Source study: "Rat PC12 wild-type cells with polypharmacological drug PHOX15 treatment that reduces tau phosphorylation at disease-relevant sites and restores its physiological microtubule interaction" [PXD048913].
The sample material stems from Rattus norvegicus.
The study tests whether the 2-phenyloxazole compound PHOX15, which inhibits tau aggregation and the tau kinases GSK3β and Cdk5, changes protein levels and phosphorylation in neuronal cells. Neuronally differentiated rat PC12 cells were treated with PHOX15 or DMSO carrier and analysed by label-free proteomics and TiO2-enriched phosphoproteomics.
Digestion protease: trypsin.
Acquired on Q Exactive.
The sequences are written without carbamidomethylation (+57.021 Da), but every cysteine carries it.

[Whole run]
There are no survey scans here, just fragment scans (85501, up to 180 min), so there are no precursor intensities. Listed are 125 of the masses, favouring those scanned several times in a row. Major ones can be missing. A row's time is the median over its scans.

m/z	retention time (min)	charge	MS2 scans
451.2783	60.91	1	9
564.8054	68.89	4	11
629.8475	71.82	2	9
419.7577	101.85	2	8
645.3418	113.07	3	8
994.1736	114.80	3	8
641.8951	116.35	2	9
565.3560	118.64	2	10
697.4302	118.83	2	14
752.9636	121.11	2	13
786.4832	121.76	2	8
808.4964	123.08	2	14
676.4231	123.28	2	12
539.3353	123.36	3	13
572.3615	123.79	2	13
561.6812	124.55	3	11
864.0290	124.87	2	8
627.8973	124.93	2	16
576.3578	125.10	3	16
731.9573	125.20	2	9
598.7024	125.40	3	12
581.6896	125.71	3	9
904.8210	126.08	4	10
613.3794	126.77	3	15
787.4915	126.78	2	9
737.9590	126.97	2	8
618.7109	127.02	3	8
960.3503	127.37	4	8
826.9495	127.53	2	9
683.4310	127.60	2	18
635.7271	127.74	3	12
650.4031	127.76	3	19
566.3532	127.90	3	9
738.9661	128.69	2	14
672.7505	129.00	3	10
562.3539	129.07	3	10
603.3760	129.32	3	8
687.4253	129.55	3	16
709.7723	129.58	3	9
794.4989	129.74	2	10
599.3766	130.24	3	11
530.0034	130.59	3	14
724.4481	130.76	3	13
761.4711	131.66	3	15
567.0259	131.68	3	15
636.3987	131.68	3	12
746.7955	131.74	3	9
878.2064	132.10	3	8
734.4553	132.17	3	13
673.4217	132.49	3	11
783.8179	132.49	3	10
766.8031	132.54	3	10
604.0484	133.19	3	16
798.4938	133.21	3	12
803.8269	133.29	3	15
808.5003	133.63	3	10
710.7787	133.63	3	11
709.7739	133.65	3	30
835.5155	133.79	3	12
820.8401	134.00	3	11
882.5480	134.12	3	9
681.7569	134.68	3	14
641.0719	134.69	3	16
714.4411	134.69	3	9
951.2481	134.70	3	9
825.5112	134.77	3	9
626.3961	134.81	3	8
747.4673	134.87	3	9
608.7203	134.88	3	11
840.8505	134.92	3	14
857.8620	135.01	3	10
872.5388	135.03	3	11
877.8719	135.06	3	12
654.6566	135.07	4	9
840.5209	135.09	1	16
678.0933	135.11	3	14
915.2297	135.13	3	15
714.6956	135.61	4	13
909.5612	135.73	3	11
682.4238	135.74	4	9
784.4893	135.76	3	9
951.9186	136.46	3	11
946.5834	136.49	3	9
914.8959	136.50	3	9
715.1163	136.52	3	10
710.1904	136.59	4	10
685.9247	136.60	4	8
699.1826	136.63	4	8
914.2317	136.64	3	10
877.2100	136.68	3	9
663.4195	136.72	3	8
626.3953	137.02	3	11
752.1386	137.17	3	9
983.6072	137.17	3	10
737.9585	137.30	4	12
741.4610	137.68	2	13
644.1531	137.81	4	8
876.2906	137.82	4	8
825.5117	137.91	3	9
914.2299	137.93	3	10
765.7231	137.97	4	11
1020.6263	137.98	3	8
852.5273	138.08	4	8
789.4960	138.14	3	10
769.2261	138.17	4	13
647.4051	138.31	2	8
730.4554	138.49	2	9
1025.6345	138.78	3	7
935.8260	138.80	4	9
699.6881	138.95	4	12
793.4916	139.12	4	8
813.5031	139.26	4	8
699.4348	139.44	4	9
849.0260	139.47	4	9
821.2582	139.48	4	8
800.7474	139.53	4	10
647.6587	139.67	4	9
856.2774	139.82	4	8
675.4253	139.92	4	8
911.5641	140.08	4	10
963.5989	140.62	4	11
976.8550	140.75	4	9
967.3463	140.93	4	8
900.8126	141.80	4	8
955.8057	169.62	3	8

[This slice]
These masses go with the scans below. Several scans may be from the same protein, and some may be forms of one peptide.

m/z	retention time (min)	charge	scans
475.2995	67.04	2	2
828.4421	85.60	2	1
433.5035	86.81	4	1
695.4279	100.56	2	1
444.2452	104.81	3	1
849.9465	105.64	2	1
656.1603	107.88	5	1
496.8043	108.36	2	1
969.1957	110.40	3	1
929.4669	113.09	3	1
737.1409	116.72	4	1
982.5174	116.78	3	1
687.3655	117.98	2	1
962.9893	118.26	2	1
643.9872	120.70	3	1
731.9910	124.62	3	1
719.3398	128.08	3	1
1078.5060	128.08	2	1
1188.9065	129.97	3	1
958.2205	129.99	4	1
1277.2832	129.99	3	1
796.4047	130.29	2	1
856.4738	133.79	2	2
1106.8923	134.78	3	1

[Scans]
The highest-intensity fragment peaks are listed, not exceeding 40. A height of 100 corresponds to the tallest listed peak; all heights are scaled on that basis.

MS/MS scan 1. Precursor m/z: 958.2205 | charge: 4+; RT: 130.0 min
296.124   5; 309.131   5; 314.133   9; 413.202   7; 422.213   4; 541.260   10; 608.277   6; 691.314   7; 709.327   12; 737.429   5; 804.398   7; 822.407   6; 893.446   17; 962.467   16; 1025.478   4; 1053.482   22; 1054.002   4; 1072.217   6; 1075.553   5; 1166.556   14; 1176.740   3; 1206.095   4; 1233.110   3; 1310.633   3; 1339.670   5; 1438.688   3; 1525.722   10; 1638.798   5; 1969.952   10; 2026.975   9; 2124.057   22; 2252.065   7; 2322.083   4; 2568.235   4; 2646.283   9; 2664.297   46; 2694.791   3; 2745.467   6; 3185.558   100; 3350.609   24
Ion assignments: internal PSE-H2O 296.124, b3+ 309.131, internal PSE 314.133, internal PSEV 413.202, b4+ 422.213, internal PSEVQ 541.260, b6+ 608.277, b7-H2O+ 691.314, b7+ 709.327, y6+ 737.429, b8-H2O+ 804.398, b8+ 822.407, b9+ 893.446, a10+ 1025.478, b10+ 1053.482, y18-NH3++ 1054.002, b11+ 1166.556, y10+ 1310.633, y11+ 1438.688, y12+ 1525.722, y13+ 1638.798, y16+ 1969.952, y17+ 2026.975, y18+ 2124.057, y19+ 2252.065, y23-H2O+ 2646.283, y23+ 2664.297
Leading candidate: [+43.0058]-GHALGETLACLPSEVQPGPSFLSQEEWESLFSRK
Assignment confidence: fairly high
From: Fatty acid synthase (Fasn, P12785)

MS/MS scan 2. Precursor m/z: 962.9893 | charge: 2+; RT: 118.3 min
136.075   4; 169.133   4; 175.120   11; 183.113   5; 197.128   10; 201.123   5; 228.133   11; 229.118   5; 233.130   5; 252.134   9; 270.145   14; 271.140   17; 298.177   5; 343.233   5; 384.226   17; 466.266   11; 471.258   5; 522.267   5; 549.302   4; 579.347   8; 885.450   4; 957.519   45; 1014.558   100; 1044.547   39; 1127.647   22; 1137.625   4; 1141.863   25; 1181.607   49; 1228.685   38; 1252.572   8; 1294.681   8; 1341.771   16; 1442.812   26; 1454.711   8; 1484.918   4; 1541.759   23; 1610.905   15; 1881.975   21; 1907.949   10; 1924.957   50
Ion assignments: y1+ 175.120, b2+ 271.140, b3+ 384.226, b4+ 471.258, y8+ 957.519, y9+ 1044.547, y10+ 1181.607, y11+ 1294.681, y12+ 1454.711, y13+ 1541.759
Leading candidate: [+43.0058]-LNLSCIHSPVVNELMR
Assignment confidence: medium
From: Nucleolar protein 58 (Nop58, Q9QZ86), if the peptide is right

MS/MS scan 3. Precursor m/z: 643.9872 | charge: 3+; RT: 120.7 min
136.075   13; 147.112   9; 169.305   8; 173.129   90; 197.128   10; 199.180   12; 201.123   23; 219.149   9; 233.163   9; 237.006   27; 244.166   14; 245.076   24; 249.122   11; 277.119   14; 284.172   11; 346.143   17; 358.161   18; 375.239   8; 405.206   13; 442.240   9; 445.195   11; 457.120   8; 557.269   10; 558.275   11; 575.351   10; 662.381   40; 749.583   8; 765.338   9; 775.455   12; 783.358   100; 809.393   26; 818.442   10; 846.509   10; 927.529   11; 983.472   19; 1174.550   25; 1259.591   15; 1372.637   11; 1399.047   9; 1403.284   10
Ion assignments: y1+ 147.112, a2+ 173.129, b2+ 201.123, internal ED 245.076, internal FE-CO 249.122, internal FE 277.119, y2+ 284.172, internal LED 358.161, y4+ 442.240, b4+ 445.195, y5+ 557.269, b5+ 558.275, y7-H2O+ 765.338, y7+ 783.358, b7+ 818.442, y9+ 983.472, y11+ 1259.591
Leading candidate: SLEDLIFESLPEDASHK
Assignment confidence: high
From: Arginyl-tRNA--protein transferase 1 (Ate1, A0A8I6AL43)

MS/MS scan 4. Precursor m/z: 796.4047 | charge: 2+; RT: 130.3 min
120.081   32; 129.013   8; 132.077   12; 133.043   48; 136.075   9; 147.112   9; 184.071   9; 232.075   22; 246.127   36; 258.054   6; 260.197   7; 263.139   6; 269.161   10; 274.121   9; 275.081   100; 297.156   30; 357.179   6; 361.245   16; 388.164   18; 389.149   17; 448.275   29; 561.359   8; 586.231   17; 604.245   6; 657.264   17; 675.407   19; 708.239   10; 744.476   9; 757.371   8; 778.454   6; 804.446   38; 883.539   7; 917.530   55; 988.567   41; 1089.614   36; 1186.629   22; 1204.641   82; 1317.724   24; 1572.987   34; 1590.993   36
Ion assignments: Imm-C(cam) 133.043, y1+ 147.112, internal CI-CO 246.127, y2+ 260.197, internal CI 274.121, b2+ 275.081, internal LEN 357.179, y3+ 361.245, b3+ 388.164, internal CID 389.149, y4+ 448.275, y5+ 561.359, b5-H2O+ 586.231, b5+ 604.245, b6-H2O+ 657.264, y6+ 675.407, y7+ 804.446, y8+ 917.530, y9+ 988.567, y10+ 1089.614, y11-H2O+ 1186.629, y11+ 1204.641, y12+ 1317.724
Leading candidate: [+43.0058]-ACIDTALENLSTLK
Assignment confidence: fairly high
From: Fatty acid synthase (Fasn, P12785)

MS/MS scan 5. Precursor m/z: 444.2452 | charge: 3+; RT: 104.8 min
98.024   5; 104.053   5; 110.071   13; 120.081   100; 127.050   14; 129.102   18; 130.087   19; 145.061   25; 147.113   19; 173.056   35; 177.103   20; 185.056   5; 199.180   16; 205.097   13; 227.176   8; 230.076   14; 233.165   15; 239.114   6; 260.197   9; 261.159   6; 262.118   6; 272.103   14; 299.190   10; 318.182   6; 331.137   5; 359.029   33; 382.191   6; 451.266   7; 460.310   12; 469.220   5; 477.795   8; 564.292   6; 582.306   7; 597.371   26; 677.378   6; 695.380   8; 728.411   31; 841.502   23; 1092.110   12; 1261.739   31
Ion assignments: Imm-M 104.053, Imm-H 110.071, Imm-F 120.081, y1-H2O+ 129.102, y1-NH3+ 130.087, a2+ 145.061, y1+ 147.113, b2+ 173.056, internal GF-CO 177.103, internal LL-CO 199.180, internal GF 205.097, internal LL 227.176, b3+ 230.076, internal FL-CO 233.165, internal HT 239.114, y2+ 260.197, internal FL 261.159, internal GGF 262.118, y5++ 299.190, internal GFL 318.182, internal LMH 382.191, internal HTVL 451.266, y4+ 460.310, internal MHTV 469.220, y8++ 477.795, y5+ 597.371, y6+ 728.411, y7+ 841.502
Leading candidate: DGGFLLMHTVLK
Assignment confidence: high
From: Fatty acid synthase (Fasn, P12785)

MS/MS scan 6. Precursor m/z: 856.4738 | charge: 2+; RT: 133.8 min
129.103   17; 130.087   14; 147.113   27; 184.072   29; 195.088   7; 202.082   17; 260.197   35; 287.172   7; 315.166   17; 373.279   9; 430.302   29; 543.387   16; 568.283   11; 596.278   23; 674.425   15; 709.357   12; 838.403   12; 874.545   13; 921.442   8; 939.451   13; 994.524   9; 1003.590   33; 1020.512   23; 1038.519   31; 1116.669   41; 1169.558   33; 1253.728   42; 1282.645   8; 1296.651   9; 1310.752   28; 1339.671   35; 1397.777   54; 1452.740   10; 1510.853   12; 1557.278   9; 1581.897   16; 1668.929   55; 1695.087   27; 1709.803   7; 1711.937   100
Ion assignments: y1-H2O+ 129.103, y1-NH3+ 130.087, y1+ 147.113, y2+ 260.197, y3+ 373.279, y5+ 543.387, b8-H2O+ 709.357, b9-H2O+ 838.403, b12+ 1169.558, b14+ 1339.671, b15+ 1452.740, parent+ 1711.937
Leading candidate: GLVEGVDGEVVDVAILK
Assignment confidence: fairly high
From: TELO2 interacting protein 2 (Tti2, A0A8I6GII0)

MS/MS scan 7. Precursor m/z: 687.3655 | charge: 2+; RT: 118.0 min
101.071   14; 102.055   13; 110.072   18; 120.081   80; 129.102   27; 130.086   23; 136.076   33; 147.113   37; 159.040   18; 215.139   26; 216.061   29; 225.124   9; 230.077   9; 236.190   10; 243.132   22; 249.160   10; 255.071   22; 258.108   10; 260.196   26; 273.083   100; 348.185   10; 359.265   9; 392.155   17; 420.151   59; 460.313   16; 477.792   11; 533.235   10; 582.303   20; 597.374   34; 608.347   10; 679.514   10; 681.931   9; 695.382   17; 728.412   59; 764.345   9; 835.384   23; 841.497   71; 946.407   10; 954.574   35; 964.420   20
Against scan 5, the neutral mass is about 43.00 Da heavier. Shared peaks include that scan's y1+, y2+, y4+, y5+, y6+, y7+ and y8++. Moved by the same mass: that scan's b2+ to 216.061, b3+ to 273.083.
Ion assignments: Imm-H 110.072, Imm-F 120.081, y1-H2O+ 129.102, y1-NH3+ 130.086, y1+ 147.113, b1+ 159.040, b2+ 216.061, b3-H2O+ 255.071, y2+ 260.196, b3+ 273.083, y3+ 359.265, a4+ 392.155, b4+ 420.151, y4+ 460.313, y8++ 477.792, b5+ 533.235, y5+ 597.374, y11++ 608.347, y6+ 728.412, y7+ 841.497, y8+ 954.574
Leading candidate: [+43.0058]-DGGFLLMHTVLK
Assignment confidence: fairly high
From: Fatty acid synthase (Fasn, P12785)

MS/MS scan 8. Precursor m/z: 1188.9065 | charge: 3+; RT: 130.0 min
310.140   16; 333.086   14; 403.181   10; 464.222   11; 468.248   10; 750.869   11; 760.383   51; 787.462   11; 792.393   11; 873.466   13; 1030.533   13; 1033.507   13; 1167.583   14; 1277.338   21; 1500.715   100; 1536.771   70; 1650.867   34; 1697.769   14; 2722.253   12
Ion assignments: internal PIEQ 468.248, y13++ 750.869, y7+ 760.383, y8+ 873.466, b9+ 1030.533, y9+ 1033.507, y13+ 1500.715
Leading candidate: GQYRPSDLLCPETYVWVPIEQCLPSLDNSK
Assignment confidence: low
From: Arginyl-tRNA--protein transferase 1 (Ate1, A0A8I6AL43), if the peptide is right

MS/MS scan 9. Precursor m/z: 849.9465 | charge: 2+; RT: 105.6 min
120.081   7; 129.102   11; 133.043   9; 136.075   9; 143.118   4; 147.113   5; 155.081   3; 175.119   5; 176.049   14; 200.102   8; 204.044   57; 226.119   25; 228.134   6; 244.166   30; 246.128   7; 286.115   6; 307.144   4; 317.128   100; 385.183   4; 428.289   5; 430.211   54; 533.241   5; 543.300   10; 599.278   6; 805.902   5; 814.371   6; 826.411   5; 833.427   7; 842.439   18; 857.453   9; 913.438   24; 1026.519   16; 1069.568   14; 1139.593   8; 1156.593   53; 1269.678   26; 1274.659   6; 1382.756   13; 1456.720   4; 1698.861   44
Ion assignments: y1-H2O+ 129.102, Imm-C(cam) 133.043, y1+ 147.113, a1+ 176.049, b1+ 204.044, internal NL 228.134, y2+ 244.166, b2+ 317.128, b3+ 430.211, b4+ 543.300, y8+ 842.439, b7+ 857.453, y10+ 1069.568, y11+ 1156.593, y12+ 1269.678, y13+ 1382.756
Leading candidate: [+43.0058]-CILLSNLSSTSHVPK
Assignment confidence: fairly high
From: Fatty acid synthase (Fasn, P12785)

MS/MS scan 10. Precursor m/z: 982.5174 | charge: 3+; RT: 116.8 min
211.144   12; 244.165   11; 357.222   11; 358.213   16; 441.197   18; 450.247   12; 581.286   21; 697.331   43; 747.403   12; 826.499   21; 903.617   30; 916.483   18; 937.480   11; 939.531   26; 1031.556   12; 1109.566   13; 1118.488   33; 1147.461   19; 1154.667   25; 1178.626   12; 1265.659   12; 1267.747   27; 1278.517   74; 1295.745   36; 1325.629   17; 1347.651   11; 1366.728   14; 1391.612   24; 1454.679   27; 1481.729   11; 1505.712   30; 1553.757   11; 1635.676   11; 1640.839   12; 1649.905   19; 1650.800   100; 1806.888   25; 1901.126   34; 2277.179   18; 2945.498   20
Ion assignments: b3+ 357.222, internal PIF 358.213, internal PVED 441.197, y6+ 747.403, y9+ 1109.566, a11+ 1267.747, b11+ 1295.745, y11+ 1325.629, y12+ 1454.679, y13+ 1553.757, y14+ 1650.800
Leading candidate: RLSPQDKPIFLPVEDTSFQWVDSLK
Assignment confidence: fairly high
From: Fatty acid synthase (Fasn, P12785)

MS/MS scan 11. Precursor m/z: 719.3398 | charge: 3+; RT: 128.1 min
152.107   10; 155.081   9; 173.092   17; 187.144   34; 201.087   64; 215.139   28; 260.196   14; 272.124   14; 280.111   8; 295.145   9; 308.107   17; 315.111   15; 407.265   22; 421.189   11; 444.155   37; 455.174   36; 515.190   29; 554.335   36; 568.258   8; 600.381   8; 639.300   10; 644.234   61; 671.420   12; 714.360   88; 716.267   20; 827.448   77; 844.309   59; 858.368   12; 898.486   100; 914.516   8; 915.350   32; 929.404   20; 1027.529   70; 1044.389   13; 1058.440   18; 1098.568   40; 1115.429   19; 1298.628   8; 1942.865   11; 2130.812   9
Ion assignments: internal PG 155.081, internal EA-CO 173.092, a2+ 187.144, internal EA 201.087, b2+ 215.139, y2+ 260.196, internal AEA 272.124, internal CF-CO 280.111, internal FF 295.145, internal CF 308.107, internal PGC 315.111, y3+ 407.265, internal ICF 421.189, internal PGCE 444.155, internal CFF 455.174, internal PGCEA 515.190, y4+ 554.335, internal ICFF 568.258, internal PGCEAE 644.234, y5+ 714.360, y6+ 827.448, b8+ 858.368, y7+ 898.486, b9+ 929.404, y8+ 1027.529, b10+ 1058.440, y9+ 1098.568, y11+ 1298.628
Leading candidate: LTPGCEAEAEAEAICFFIK
Assignment confidence: high
From: Fatty acid synthase (Fasn, P12785)

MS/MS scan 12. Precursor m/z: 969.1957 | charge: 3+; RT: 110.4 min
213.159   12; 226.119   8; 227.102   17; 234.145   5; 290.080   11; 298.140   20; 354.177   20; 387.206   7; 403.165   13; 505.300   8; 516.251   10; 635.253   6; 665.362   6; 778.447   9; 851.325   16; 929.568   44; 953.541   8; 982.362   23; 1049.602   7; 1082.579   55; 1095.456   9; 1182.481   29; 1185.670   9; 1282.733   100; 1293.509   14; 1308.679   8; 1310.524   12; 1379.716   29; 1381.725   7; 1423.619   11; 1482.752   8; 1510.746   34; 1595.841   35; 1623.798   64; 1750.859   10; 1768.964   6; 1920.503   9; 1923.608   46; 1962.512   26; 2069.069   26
Ion assignments: b2+ 213.159, internal PGA 226.119, y2+ 234.145, internal PEA 298.140, internal PGAQ 354.177, y5+ 505.300, y9+ 929.568, b8+ 953.541, b9+ 1082.579, y12+ 1185.670, y13+ 1282.733, b11+ 1308.679, b12+ 1379.716, a13+ 1482.752, b13+ 1510.746
Leading candidate: VLVQVREEEPEAMLPGAQPTLISAISK
Assignment confidence: fairly high
From: Fatty acid synthase (Fasn, P12785)
Looks chimeric with: LLCELQSIMSEDEDEK, 2+, precursor 969.94. Ions: b3+ 387.206, b4+ 516.251, y5+ 635.253, y7+ 851.325, y8+ 982.362, y9+ 1095.456, y10+ 1182.481, y12+ 1423.619

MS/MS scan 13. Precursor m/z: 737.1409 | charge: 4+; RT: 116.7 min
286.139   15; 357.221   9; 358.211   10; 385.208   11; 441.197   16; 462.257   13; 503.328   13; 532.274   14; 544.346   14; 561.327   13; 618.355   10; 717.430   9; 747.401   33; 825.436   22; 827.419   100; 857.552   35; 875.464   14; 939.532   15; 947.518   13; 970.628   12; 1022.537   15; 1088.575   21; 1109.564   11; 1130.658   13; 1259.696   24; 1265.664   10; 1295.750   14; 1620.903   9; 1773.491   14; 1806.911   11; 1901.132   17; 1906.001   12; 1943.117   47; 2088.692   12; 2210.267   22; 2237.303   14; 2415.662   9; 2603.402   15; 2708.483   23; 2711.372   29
Same neutral mass as scan 10, in a different charge state and at about the same time. The peaks in common include scan 10's b3+, b11+, y6+ and y9+.
Ion assignments: b3+ 357.221, y4+ 462.257, y5+ 561.327, y6+ 747.401, y7+ 875.464, y8+ 1022.537, y9+ 1109.564, b11+ 1295.750, b14+ 1620.903, b17-H2O+ 1906.001
Leading candidate: RLSPQDKPIFLPVEDTSFQWVDSLK
Assignment confidence: fairly high
From: Fatty acid synthase (Fasn, P12785)
Looks chimeric with: TIECISLIGLAVGK, 2+, precursor 737.42. Ions: y6+ 544.346, y9+ 857.552, y10+ 970.628, y11+ 1130.658

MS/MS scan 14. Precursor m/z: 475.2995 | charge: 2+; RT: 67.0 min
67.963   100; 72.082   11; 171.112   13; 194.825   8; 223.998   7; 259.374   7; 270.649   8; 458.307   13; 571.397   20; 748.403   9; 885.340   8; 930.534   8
Ion assignments: Imm-V 72.082, b2+ 171.112, y4+ 458.307, y5+ 571.397
Leading candidate: AVAHILGIR
Assignment confidence: fairly high
From: Fatty acid synthase (Fasn, P12785)

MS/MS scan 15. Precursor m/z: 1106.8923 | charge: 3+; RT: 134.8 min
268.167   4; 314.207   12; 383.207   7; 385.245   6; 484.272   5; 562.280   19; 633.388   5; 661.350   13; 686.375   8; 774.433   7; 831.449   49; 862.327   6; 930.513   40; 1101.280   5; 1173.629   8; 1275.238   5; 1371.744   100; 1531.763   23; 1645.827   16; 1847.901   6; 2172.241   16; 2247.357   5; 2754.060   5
Ion assignments: b3+ 314.207, internal PVW 383.207, b4+ 385.245, y4+ 562.280, y5+ 661.350, y13++ 686.375, y6+ 774.433, y7+ 831.449, y8+ 930.513, y11+ 1173.629, y13+ 1371.744, y14+ 1531.763, y15+ 1645.827, y17+ 1847.901
Leading candidate: SILATSSSQPVWLTAMNCPTSGVVGLVNCLR
Assignment confidence: fairly high
From: Fatty acid synthase (Fasn, P12785)

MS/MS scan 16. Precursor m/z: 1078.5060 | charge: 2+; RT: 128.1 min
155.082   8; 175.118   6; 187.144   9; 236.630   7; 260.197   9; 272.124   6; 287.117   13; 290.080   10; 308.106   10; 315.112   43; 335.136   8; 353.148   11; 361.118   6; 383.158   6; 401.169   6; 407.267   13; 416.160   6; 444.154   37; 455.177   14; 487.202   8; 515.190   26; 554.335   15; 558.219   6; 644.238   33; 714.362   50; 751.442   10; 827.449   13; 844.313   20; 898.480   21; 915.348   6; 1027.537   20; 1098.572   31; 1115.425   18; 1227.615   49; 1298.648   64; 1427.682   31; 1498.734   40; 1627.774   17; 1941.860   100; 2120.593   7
The same neutral mass as scan 11, at another charge and at about the same time. Shared peaks include that scan's y3+, y4+, y5+, y6+, y7+, y8+, y9+ and y11+.
Ion assignments: internal PG 155.082, a2+ 187.144, y2+ 260.197, internal AEA 272.124, internal CE 290.080, internal CF 308.106, internal PGC 315.112, internal CEA 361.118, internal EAEA 401.169, y3+ 407.267, internal TPGC 416.160, internal PGCE 444.154, internal CFF 455.177, internal PGCEA 515.190, y4+ 554.335, internal PGCEAE 644.238, y5+ 714.362, y6+ 827.449, y7+ 898.480, y8+ 1027.537, y9+ 1098.572, y10+ 1227.615, y11+ 1298.648, y12+ 1427.682, y13+ 1498.734, y14+ 1627.774, y17+ 1941.860
Leading candidate: LTPGCEAEAEAEAICFFIK
Assignment confidence: high
From: Fatty acid synthase (Fasn, P12785)

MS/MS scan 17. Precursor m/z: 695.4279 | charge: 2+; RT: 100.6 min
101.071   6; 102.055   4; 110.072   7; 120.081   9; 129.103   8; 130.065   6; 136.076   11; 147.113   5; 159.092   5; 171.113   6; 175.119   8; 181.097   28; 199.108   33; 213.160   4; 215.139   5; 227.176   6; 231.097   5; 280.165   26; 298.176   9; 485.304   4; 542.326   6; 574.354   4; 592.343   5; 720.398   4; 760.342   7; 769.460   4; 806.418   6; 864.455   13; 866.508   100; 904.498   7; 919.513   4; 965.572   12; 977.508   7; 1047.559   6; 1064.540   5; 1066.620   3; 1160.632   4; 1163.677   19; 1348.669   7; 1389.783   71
Ion assignments: Imm-Q 101.071, y1-H2O+ 129.103, y1+ 147.113, b2+ 227.176, internal PTV-H2O 280.165, internal PTV 298.176, y4+ 485.304, y5+ 542.326, y8+ 769.460, y9+ 866.508, y10+ 965.572, y11+ 1066.620, y12+ 1163.677
Leading candidate: LLPTVPGGLGPIQK
Assignment confidence: high
From: T-complex 11 like 1 (Tcp11l1, A0A8I5ZPS2)

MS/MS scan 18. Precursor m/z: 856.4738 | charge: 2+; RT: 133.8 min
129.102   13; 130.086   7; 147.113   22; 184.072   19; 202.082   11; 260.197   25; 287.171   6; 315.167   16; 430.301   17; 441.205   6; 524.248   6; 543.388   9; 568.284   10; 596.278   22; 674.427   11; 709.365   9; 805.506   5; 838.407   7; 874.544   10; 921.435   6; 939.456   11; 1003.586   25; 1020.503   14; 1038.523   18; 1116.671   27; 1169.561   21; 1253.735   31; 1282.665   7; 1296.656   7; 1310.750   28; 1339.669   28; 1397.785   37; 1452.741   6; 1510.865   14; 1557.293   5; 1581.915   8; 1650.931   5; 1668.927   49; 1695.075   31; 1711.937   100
The same precursor as scan 6 and at about the same time. The peaks in common include that scan's b12+, b14+, b15+, y1+, y2+ and y5+.
Ion assignments: y1-H2O+ 129.102, y1-NH3+ 130.086, y1+ 147.113, y2+ 260.197, y5+ 543.388, b8-H2O+ 709.365, b9-H2O+ 838.407, b12+ 1169.561, b14+ 1339.669, b15+ 1452.741, parent+ 1711.937
Leading candidate: GLVEGVDGEVVDVAILK
Assignment confidence: medium
From: TELO2 interacting protein 2 (Tti2, A0A8I6GII0), if the peptide is right

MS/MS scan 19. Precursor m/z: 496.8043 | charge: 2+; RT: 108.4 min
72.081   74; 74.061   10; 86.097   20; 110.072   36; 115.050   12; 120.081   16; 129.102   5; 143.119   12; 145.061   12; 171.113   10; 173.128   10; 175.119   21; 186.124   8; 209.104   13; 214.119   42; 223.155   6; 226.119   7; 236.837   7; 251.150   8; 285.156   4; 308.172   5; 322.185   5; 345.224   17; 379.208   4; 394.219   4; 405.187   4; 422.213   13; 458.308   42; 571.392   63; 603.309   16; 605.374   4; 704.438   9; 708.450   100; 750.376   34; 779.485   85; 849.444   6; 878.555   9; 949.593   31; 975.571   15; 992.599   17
Compared with scan 14, the neutral mass is about 43.01 Da heavier. The peaks in common include that scan's y4+ and y5+. Shifted by that mass: that scan's b2+ to 214.119.
Ion assignments: Imm-V 72.081, Imm-L/I 86.097, Imm-H 110.072, b1+ 115.050, internal VA-CO 143.119, internal VA 171.113, y1+ 175.119, a2+ 186.124, internal AH 209.104, b2+ 214.119, internal HI-CO 223.155, internal HI 251.150, b3+ 285.156, internal VAH 308.172, internal AHI 322.185, y3+ 345.224, a4+ 394.219, b4+ 422.213, y4+ 458.308, y5+ 571.392, y6+ 708.450, y7+ 779.485, y8+ 878.555, parent+ 992.599
Leading candidate: [+43.0058]-AVAHILGIR
Assignment confidence: fairly high
From: Fatty acid synthase (Fasn, P12785)

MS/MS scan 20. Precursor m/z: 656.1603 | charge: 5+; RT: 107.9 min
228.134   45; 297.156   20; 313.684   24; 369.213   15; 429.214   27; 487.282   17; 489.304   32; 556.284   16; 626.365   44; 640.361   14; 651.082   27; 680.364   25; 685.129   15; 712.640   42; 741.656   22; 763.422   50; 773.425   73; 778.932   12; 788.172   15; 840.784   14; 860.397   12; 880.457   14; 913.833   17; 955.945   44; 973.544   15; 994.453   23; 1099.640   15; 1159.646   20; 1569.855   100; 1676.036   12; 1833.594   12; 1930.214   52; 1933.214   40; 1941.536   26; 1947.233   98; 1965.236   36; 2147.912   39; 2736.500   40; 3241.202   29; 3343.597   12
Ion assignments: b2+ 228.134, b3-H2O+ 297.156, y6++ 313.684, y9++ 487.282, y5+ 489.304, y6+ 626.365, y18+++ 640.361, y13++ 680.364, y7+ 773.425, y9+ 973.544, y15+ 1569.855
Leading candidate: LNSVQSSERPLFLVHPIEGSITVFHSLAAK
Assignment confidence: fairly high
From: Fatty acid synthase (Fasn, P12785)

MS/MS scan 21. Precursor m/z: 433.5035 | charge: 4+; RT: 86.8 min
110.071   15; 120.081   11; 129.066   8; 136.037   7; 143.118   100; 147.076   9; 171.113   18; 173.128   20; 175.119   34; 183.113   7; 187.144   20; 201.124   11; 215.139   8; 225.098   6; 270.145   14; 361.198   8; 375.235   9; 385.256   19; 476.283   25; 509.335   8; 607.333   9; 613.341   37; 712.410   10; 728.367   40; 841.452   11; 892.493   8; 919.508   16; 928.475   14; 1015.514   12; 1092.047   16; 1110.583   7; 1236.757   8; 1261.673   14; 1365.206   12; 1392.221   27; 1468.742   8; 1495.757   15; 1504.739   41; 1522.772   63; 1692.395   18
Ion assignments: Imm-H 110.071, y1+ 175.119, y3+ 385.256
Leading candidate: QILEREHDLVLPIR
Assignment confidence: low
From: Fatty acid synthase (Fasn, P12785), if the peptide is right
Looks chimeric with: GLLSSLDHTSIR, 3+, precursor 433.57. Ions: b2+ 171.113, y3+ 375.235, y4+ 476.283, y5+ 613.341, y6+ 728.367, y7+ 841.452, y9+ 1015.514

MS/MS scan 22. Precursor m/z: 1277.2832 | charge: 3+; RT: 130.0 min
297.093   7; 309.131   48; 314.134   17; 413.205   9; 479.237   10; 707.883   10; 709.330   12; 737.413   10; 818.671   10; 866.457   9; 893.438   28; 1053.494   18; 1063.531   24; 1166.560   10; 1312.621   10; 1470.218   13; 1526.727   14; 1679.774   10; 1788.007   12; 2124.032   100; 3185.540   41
Ion assignments: b3+ 309.131, internal PSE 314.134, internal PSEV 413.205, b5+ 479.237, b7+ 709.330, y7+ 866.457, b9+ 893.438, b10+ 1053.494, b11+ 1166.560, y18+ 2124.032
Leading candidate: [+43.0058]-GHALGETLACLPSEVQPGPSFLSQEEWESLFSRK
Assignment confidence: low
From: Fatty acid synthase (Fasn, P12785), if the peptide is right

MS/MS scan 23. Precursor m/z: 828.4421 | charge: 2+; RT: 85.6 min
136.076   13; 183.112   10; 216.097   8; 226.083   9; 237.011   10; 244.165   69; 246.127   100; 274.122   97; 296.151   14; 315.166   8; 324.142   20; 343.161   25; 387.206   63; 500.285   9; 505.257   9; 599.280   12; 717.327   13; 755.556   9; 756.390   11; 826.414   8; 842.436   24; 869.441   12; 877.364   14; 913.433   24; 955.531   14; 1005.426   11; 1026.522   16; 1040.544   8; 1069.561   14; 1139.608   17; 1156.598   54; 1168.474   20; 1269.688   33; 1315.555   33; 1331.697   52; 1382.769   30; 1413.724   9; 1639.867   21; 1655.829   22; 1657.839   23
Against scan 9, this peptide measures about 43.01 Da lighter. Shared peaks include scan 9's y2+, y8+, y10+, y11+, y12+ and y13+. Shifted by that mass: that scan's b2+ to 274.122, b3+ to 387.206, b4+ to 500.285.
Ion assignments: y2+ 244.165, a2+ 246.127, b2+ 274.122, internal LSN 315.166, b3+ 387.206, b4+ 500.285, y8+ 842.436, y9+ 955.531, y10+ 1069.561, y11+ 1156.598, y12+ 1269.688, y13+ 1382.769
Leading candidate: CILLSNLSSTSHVPK
Assignment confidence: high
From: Fatty acid synthase (Fasn, P12785)

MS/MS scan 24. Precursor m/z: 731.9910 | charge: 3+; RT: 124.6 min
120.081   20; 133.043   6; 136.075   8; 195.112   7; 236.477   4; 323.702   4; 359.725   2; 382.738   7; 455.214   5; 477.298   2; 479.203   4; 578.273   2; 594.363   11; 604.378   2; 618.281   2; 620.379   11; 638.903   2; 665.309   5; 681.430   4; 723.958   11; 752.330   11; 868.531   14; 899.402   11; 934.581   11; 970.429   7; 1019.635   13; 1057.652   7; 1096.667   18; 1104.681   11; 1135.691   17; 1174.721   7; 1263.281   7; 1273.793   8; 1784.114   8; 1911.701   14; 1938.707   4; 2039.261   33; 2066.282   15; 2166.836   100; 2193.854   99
Ion assignments: Imm-F 120.081, Imm-C(cam) 133.043, Imm-Y 136.075, y4+ 479.203, y5+ 578.273, y6+ 665.309, y7+ 752.330, y8+ 899.402, y9+ 970.429
Leading candidate: EACPELDYFVAFSSVSCGR
Assignment confidence: fairly high
From: Fatty acid synthase (Fasn, P12785)

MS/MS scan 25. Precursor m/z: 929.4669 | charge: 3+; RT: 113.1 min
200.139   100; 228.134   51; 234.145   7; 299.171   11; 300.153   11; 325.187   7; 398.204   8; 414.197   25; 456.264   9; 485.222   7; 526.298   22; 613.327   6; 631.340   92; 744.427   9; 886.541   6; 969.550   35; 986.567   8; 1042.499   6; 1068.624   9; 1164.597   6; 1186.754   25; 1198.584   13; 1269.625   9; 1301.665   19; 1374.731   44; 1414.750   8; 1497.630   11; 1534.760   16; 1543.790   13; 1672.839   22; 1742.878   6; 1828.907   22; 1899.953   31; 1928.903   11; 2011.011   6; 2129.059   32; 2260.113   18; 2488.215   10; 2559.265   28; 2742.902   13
Ion assignments: a2+ 200.139, b2+ 228.134, y2+ 234.145, b3+ 299.171, internal IAD 300.153, internal PTAQ 398.204, b4+ 414.197, internal PTAQK 526.298, y6-H2O+ 613.327, y6+ 631.340, y7+ 744.427, y9+ 986.567, y12+ 1301.665, y13+ 1414.750, y14+ 1543.790, y15+ 1672.839, y17+ 1828.907, y18+ 1899.953, y19-NH3+ 2011.011, y20+ 2129.059, y21+ 2260.113, y23+ 2488.215, y24+ 2559.265
Leading candidate: NIADLMTQAGVEELDAENKIPTAQKS
Assignment confidence: high
From: Heat shock factor-binding protein 1 (Hsbp1, Q8K3X8)

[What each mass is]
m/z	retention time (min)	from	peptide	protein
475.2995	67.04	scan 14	AVAHILGIR	Fasn
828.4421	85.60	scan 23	CILLSNLSSTSHVPK	Fasn
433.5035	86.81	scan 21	QILEREHDLVLPIR (uncertain)	Fasn, if the peptide is right
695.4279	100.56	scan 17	LLPTVPGGLGPIQK	Tcp11l1
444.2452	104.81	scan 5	DGGFLLMHTVLK	Fasn
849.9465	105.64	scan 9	[+43.0058]-CILLSNLSSTSHVPK	Fasn
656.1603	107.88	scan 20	LNSVQSSERPLFLVHPIEGSITVFHSLAAK	Fasn
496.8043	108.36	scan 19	[+43.0058]-AVAHILGIR	Fasn
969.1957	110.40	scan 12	VLVQVREEEPEAMLPGAQPTLISAISK	Fasn
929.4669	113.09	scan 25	NIADLMTQAGVEELDAENKIPTAQKS	Hsbp1
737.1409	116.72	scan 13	RLSPQDKPIFLPVEDTSFQWVDSLK	Fasn
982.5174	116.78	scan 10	RLSPQDKPIFLPVEDTSFQWVDSLK	Fasn
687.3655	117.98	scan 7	[+43.0058]-DGGFLLMHTVLK	Fasn
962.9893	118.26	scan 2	[+43.0058]-LNLSCIHSPVVNELMR (uncertain)	Nop58, if the peptide is right
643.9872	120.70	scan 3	SLEDLIFESLPEDASHK	Ate1
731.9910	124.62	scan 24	EACPELDYFVAFSSVSCGR	Fasn
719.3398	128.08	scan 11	LTPGCEAEAEAEAICFFIK	Fasn
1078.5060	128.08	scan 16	LTPGCEAEAEAEAICFFIK	Fasn
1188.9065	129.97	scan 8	GQYRPSDLLCPETYVWVPIEQCLPSLDNSK (uncertain)	Ate1, if the peptide is right
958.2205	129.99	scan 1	[+43.0058]-GHALGETLACLPSEVQPGPSFLSQEEWESLFSRK	Fasn
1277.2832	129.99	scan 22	[+43.0058]-GHALGETLACLPSEVQPGPSFLSQEEWESLFSRK (only a guess)	Fasn, if the peptide is right
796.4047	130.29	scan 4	[+43.0058]-ACIDTALENLSTLK	Fasn
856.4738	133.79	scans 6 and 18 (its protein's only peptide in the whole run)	GLVEGVDGEVVDVAILK	Tti2 (rests on one peptide)
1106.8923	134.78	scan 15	SILATSSSQPVWLTAMNCPTSGVVGLVNCLR	Fasn

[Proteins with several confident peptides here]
- Scans 1, 4, 5, 7, 9, 10, 11, 12, 13, 14, 15, 16, 19, 20, 23 and 24: 11 peptides of Fatty acid synthase (Fasn, P12785). These scans cover residues 1221-1234, 1333-1378, 1399-1454, 1464-1478, 1846-1872, 2002-2020, 2125-2133, 2228-2257 and 2349-2367 of its 2505 residues. Scans 21 and 22 may belong here too.